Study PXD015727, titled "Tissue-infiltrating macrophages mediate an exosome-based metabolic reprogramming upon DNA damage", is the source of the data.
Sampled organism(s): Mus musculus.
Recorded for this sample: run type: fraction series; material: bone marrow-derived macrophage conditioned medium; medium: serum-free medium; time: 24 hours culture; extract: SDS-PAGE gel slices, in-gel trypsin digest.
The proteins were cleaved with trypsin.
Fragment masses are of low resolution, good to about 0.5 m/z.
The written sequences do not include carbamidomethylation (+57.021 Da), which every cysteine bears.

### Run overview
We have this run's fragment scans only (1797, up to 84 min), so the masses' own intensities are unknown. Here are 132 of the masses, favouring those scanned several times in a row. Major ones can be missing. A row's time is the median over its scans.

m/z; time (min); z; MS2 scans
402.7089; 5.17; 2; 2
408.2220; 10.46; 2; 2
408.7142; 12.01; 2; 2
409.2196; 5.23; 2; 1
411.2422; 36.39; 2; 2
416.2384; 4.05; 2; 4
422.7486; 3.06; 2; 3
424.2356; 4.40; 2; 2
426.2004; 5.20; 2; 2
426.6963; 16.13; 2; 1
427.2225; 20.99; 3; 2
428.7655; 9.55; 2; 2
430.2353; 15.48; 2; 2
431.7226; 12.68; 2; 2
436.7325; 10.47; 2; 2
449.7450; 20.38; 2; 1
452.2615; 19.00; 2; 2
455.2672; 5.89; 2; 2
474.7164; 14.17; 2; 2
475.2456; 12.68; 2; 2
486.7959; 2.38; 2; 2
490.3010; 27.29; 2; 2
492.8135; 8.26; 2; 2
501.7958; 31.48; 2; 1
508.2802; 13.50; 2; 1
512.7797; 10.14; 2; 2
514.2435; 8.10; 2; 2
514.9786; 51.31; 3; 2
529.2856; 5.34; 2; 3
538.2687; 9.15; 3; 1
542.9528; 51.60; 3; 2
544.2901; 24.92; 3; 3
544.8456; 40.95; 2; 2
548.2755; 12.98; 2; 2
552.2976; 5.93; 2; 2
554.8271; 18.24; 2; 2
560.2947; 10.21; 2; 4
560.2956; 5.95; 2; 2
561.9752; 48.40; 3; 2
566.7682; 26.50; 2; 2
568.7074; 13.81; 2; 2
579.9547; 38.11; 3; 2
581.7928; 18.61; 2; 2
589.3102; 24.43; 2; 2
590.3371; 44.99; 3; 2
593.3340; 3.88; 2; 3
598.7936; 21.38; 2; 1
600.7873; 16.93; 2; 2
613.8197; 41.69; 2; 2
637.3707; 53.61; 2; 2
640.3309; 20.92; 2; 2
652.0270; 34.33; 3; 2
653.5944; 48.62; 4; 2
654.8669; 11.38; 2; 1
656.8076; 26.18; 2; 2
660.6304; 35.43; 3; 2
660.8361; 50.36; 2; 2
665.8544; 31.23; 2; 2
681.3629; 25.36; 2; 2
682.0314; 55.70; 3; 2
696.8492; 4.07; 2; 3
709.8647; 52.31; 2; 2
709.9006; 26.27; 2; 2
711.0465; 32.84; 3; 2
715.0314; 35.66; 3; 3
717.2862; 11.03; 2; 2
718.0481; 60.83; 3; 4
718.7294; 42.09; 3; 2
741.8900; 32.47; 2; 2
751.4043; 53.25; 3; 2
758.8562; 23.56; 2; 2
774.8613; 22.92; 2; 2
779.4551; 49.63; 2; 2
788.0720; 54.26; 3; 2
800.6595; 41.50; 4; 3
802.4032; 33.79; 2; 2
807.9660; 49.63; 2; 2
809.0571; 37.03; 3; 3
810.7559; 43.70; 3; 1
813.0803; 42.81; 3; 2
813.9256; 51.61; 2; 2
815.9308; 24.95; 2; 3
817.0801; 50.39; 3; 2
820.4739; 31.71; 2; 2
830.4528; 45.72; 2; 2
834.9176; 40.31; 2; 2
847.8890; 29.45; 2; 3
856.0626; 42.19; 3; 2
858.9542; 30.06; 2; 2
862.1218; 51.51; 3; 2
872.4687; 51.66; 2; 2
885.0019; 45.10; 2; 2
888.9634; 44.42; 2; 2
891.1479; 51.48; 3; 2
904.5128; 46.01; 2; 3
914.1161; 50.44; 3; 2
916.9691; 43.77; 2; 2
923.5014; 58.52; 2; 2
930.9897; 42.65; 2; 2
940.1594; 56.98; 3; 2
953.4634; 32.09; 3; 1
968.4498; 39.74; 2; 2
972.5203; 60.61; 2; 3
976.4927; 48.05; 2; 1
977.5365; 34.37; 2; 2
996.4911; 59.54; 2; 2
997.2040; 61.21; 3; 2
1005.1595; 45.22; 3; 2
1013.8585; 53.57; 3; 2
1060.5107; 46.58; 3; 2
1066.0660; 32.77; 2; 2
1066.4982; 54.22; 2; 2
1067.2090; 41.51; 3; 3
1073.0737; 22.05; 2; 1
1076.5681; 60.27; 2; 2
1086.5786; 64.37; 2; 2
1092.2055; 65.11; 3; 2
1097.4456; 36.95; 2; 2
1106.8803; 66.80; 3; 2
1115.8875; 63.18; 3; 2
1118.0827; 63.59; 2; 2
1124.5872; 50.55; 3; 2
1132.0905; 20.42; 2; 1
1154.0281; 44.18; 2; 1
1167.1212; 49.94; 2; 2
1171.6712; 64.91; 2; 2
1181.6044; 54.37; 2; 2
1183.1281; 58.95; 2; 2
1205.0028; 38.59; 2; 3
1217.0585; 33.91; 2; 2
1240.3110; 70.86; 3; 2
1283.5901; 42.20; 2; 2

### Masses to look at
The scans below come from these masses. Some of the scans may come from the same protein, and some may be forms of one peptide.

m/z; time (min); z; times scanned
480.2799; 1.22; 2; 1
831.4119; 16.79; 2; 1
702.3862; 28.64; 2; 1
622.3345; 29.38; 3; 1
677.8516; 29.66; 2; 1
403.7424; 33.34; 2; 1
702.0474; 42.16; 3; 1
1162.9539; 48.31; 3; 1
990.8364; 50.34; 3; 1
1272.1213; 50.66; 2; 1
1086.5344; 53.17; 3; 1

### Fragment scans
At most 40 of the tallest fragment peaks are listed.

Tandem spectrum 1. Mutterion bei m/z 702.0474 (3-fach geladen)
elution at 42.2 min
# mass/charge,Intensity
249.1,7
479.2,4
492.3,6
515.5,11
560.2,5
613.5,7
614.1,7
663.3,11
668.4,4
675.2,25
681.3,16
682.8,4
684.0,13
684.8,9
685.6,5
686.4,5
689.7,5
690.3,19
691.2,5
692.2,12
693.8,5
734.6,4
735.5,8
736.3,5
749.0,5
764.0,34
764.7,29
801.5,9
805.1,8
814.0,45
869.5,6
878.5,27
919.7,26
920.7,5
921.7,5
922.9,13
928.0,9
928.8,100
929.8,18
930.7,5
Annotated peaks: 515.5: y5 | 614.1: y11(2+) | 663.3: y12(2+) | 735.5: y14(2+) | 764.0: y15(2+) | 814.0: y16(2+) | 928.8: y18(2+) | 249.1: b2 | 479.2: b4 | 692.2: b7 | 560.2: b5-H2O | 675.2: b13(2+) or b7-NH3
Peptide matches:
- TM(ox)TEVGGSVEDLILKGPITK 99%

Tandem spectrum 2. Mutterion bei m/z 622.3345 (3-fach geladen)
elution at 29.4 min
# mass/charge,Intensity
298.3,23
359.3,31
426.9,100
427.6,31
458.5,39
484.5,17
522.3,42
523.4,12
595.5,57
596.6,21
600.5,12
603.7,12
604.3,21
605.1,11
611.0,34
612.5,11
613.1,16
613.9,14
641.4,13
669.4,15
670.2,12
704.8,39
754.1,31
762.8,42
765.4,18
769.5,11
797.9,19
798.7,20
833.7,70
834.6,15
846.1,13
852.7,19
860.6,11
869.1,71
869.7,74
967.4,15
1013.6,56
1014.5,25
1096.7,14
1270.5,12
Annotated peaks: 359.3: y3 | 458.5: y4 | 595.5: y5 | 298.3: y5(2+) | 765.4: y7 | 852.7: y8 | 426.9: y8(2+) | 967.4: y9 | 484.5: y9(2+) | 1096.7: y10 | 613.1: y11(2+) | 669.4: y12(2+) | 762.8: y14(2+) | 797.9: y15(2+) | 833.7: y16(2+) | 869.1: y17(2+) | 641.4: b7 | 769.5: b8 | 1013.6: b10 | 1270.5: b13 | 704.8: b14(2+) | 754.1: b15(2+) | 846.1: b17(2+) | 596.6: y5 13C | 1014.5: b10 13C
Peptide matches:
- KAAAGELQEDSGLHVLAR 99%

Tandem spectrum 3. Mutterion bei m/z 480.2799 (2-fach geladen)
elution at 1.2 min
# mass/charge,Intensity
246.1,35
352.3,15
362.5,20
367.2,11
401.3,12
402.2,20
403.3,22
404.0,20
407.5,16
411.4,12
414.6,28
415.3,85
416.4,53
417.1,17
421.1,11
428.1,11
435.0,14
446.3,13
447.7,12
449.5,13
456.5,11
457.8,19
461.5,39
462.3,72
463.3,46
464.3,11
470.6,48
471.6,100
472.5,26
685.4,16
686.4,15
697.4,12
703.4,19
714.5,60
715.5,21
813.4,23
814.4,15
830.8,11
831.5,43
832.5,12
Annotated peaks: 246.1: y2 | 703.4: y6 | 352.3: y6(2+) | 831.5: y7 | 714.5: b6 | 813.4: b7 | 685.4: y6-H2O | 367.2: b3-H2O | 697.4: b6-NH3 | 471.6: prec-H2O(2+) | 715.5: b6 13C | 832.5: y7 13C
Peptide matches:
- KKQAEEVK 95%

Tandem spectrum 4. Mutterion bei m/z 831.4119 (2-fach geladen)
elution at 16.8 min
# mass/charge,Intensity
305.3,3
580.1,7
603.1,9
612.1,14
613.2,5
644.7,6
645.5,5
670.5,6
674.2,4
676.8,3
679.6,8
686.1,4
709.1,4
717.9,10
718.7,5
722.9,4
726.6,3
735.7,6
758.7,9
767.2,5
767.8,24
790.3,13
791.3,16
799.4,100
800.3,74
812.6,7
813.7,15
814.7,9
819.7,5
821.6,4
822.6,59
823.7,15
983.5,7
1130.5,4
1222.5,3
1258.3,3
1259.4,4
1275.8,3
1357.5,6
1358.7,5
Annotated peaks: 305.3: y3 | 679.6: y6 | 1222.5: y10 | 612.1: y10(2+) | 717.9: y12(2+) | 983.5: b8 | 1130.5: b9 | 758.7: b13(2+) | 790.3: y7-H2O | 603.1: y10-H2O(2+) | 822.6: prec-H2O(2+)
Peptide matches:
- INPDEREEM(ox)KVSAK 99%

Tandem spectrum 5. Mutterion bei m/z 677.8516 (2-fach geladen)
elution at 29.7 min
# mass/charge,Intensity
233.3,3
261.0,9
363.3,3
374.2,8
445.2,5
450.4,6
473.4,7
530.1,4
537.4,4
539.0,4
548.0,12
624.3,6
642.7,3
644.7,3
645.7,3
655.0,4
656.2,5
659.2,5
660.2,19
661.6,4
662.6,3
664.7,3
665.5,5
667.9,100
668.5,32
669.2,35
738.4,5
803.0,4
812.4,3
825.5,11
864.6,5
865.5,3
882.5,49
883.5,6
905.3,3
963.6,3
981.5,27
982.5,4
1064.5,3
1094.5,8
Annotated peaks: 363.3: y3 | 450.4: y4 | 537.4: y5 | 624.3: y6 | 738.4: y7 | 825.5: y8 | 882.5: y9 | 981.5: y10 | 1094.5: y11 | 548.0: y11(2+) | 261.0: b2 | 374.2: b3 | 473.4: b4 | 905.3: b9 | 864.6: y9-H2O | 963.6: y10-H2O | 233.3: a2 | 445.2: a4 | 669.2: prec-H2O(2+) | 883.5: y9 13C | 982.5: y10 13C
Peptide matches:
- LFIVGSNSSSSTR 99%

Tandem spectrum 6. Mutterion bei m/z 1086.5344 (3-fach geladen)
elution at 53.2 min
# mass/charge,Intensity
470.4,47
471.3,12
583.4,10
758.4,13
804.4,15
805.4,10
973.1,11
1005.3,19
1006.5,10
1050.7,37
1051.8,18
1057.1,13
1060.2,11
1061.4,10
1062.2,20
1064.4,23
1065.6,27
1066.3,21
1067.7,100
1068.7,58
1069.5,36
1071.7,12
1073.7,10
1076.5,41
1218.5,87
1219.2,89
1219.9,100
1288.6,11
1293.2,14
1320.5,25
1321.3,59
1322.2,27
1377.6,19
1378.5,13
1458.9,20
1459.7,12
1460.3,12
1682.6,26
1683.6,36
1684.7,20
Annotated peaks: 1005.3: y19(2+) | 1218.5: y23(2+) | 1320.5: y25(2+) | 1377.6: y26(2+) | 1458.9: y27(2+) | 973.1: y27(3+) | 1067.7: y30(3+) | 804.4: b8-H2O | 1060.2: b21-H2O(2+)
Peptide matches:
- GQGVYLGM(ox)PGCLPAYDALAGEFIKASSIEAR 60%
- none of these 40%

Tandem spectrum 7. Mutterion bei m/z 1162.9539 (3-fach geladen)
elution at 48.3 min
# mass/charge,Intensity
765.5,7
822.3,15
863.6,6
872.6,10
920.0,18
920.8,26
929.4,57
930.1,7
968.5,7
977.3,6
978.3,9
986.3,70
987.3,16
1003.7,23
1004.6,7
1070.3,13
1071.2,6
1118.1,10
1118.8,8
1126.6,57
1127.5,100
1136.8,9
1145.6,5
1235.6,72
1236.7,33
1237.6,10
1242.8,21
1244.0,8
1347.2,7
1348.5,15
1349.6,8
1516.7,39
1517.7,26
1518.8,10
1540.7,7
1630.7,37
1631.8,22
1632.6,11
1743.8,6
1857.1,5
Annotated peaks: 1235.6: y11 | 1348.5: y12 | 1516.7: y14 | 1630.7: y15 | 1743.8: y16 | 1136.8: y21(2+) | 1242.8: y23(2+) | 1003.7: b9 | 822.3: b15(2+) | 1857.1: b17 | 929.4: b17(2+) | 986.3: b18(2+) | 1070.3: b20(2+) | 1126.6: b21(2+) | 1347.2: b25(2+) | 920.0: b17-H2O(2+) | 977.3: b18-H2O(2+) | 1118.1: b21-NH3(2+) or b21-H2O(2+) | 1004.6: b9 13C | 1236.7: y11 13C | 1349.6: y12 13C | 1517.7: y14 13C | 1631.8: y15 13C
Peptide matches:
- THLLSKLPIPDSQVLTINPALPVEDAAEDYAR 90%

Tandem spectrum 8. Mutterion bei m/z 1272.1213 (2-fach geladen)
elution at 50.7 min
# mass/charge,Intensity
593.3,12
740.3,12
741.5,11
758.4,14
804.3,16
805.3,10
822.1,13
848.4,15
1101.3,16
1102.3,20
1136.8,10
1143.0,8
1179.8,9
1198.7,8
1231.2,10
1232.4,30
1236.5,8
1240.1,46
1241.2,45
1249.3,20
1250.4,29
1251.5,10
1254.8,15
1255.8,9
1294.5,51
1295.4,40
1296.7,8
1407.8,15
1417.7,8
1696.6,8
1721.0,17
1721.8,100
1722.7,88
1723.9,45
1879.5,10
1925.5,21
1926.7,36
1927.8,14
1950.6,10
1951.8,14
Annotated peaks: 593.3: y5 | 848.4: y8 | 1294.5: y12 | 1407.8: y13 | 1721.8: y16 | 1925.5: y18 | 1101.3: y20(2+) | 1179.8: y22(2+) | 822.1: b8 | 1249.3: b12 | 1417.7: b14 | 1879.5: b18 | 1950.6: b19 | 804.3: b8-H2O | 1232.4: b12-NH3 | 1295.4: y12 13C | 1722.7: y16 13C | 1951.8: b19 13C
Peptide matches:
- GQGVYLGM(ox)PGCLPAYDALAGEFIK 90%

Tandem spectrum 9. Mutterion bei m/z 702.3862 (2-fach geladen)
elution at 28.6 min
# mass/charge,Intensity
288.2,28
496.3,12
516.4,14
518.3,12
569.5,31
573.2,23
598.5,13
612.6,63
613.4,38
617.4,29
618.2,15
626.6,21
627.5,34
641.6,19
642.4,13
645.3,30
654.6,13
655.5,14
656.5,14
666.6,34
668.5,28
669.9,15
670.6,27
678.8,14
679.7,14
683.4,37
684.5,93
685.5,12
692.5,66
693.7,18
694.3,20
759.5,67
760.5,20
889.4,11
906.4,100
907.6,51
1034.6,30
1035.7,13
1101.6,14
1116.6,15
Annotated peaks: 288.2: y2 | 516.4: y4 | 759.5: y7 | 906.4: y8 | 1034.6: y9 | 1116.6: b11 | 889.4: y8-NH3 | 617.4: y11(2+) or a6 | 645.3: y5 or b6 | 760.5: y7 13C | 907.6: y8 13C | 1035.7: y9 13C
Peptide matches:
- AVAQKFGGEVELR 99%

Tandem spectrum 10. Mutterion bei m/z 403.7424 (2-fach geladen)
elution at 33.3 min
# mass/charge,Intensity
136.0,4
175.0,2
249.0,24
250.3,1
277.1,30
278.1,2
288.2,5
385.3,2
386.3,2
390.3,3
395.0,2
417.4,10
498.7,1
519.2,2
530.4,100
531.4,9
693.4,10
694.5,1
Annotated peaks: 417.4: y4 | 530.4: y5 | 277.1: b2 | 390.3: b3 | 249.0: a2 | 531.4: y5 13C
Peptide matches:
- EFLAKAK 30%
- none of these 70%

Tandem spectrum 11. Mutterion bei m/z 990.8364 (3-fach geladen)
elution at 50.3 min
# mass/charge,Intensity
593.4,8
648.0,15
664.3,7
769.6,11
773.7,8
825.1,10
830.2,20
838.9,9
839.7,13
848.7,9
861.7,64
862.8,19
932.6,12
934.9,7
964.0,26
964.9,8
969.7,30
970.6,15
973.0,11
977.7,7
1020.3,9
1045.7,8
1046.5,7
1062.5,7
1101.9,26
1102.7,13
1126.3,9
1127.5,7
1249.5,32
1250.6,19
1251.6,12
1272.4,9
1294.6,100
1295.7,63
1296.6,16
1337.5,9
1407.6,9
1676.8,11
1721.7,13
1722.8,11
Compared with scan 8, this peptide measures about 427.26 Da heavier. Shared peaks include scan 8's y5, y8, y12, y13 and y16. Moved by the same mass: that scan's b8 to 1249.5 (b11 here), b12 to 1676.8 (b15 here).
Annotated peaks: 593.4: y5 | 664.3: y6 | 848.7: y8 | 1126.3: y10 | 1294.6: y12 | 648.0: y12(2+) | 1407.6: y13 | 1721.7: y16 | 861.7: y16(2+) | 934.9: y17(2+) | 964.0: y18(2+) | 1020.3: y19(2+) | 1101.9: y20(2+) | 1272.4: y24(2+) | 932.6: b8 | 1045.7: b9 | 1249.5: b11 | 1676.8: b15 | 838.9: b15(2+) | 1250.6: b11 13C | 1295.7: y12 13C | 1722.8: y16 13C
Peptide matches:
- WLKGQGVYLGM(ox)PGCLPAYDALAGEFIK 99%

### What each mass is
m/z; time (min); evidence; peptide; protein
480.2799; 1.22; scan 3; KKQAEEVK; Efhd2
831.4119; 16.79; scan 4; INPDEREEM(ox)KVSAK; Gclm
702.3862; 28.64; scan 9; AVAQKFGGEVELR; Rpia
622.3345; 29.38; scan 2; KAAAGELQEDSGLHVLAR; a variant or close relative of Efhd2
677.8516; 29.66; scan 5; LFIVGSNSSSSTR; Gclm
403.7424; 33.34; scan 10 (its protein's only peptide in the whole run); EFLAKAK (only a guess); Prkaca (or a close relative), if the peptide is right (rests on one peptide)
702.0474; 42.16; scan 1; TM(ox)TEVGGSVEDLILKGPITK; Ctsd
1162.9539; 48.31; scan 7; THLLSKLPIPDSQVLTINPALPVEDAAEDYAR; Pgls
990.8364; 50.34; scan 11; WLKGQGVYLGM(ox)PGCLPAYDALAGEFIK; Erp29
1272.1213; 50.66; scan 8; GQGVYLGM(ox)PGCLPAYDALAGEFIK; Erp29
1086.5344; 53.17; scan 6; GQGVYLGM(ox)PGCLPAYDALAGEFIKASSIEAR (uncertain); Erp29, if the peptide is right

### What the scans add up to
- Scans 2 and 3: 2 peptides of EF-hand domain-containing protein D2 (Efhd2, Q9D8Y0) or of its close relatives.
- Scans 4 and 5: 2 peptides of Glutamate--cysteine ligase regulatory subunit (Gclm, O09172). These scans cover residues 81-107 of its 274 residues.
- Scans 8 and 11: 2 peptides of Endoplasmic reticulum resident protein 29 (Erp29, P57759). These scans cover residues 146-172 of its 262 residues. Scan 6 may belong here too.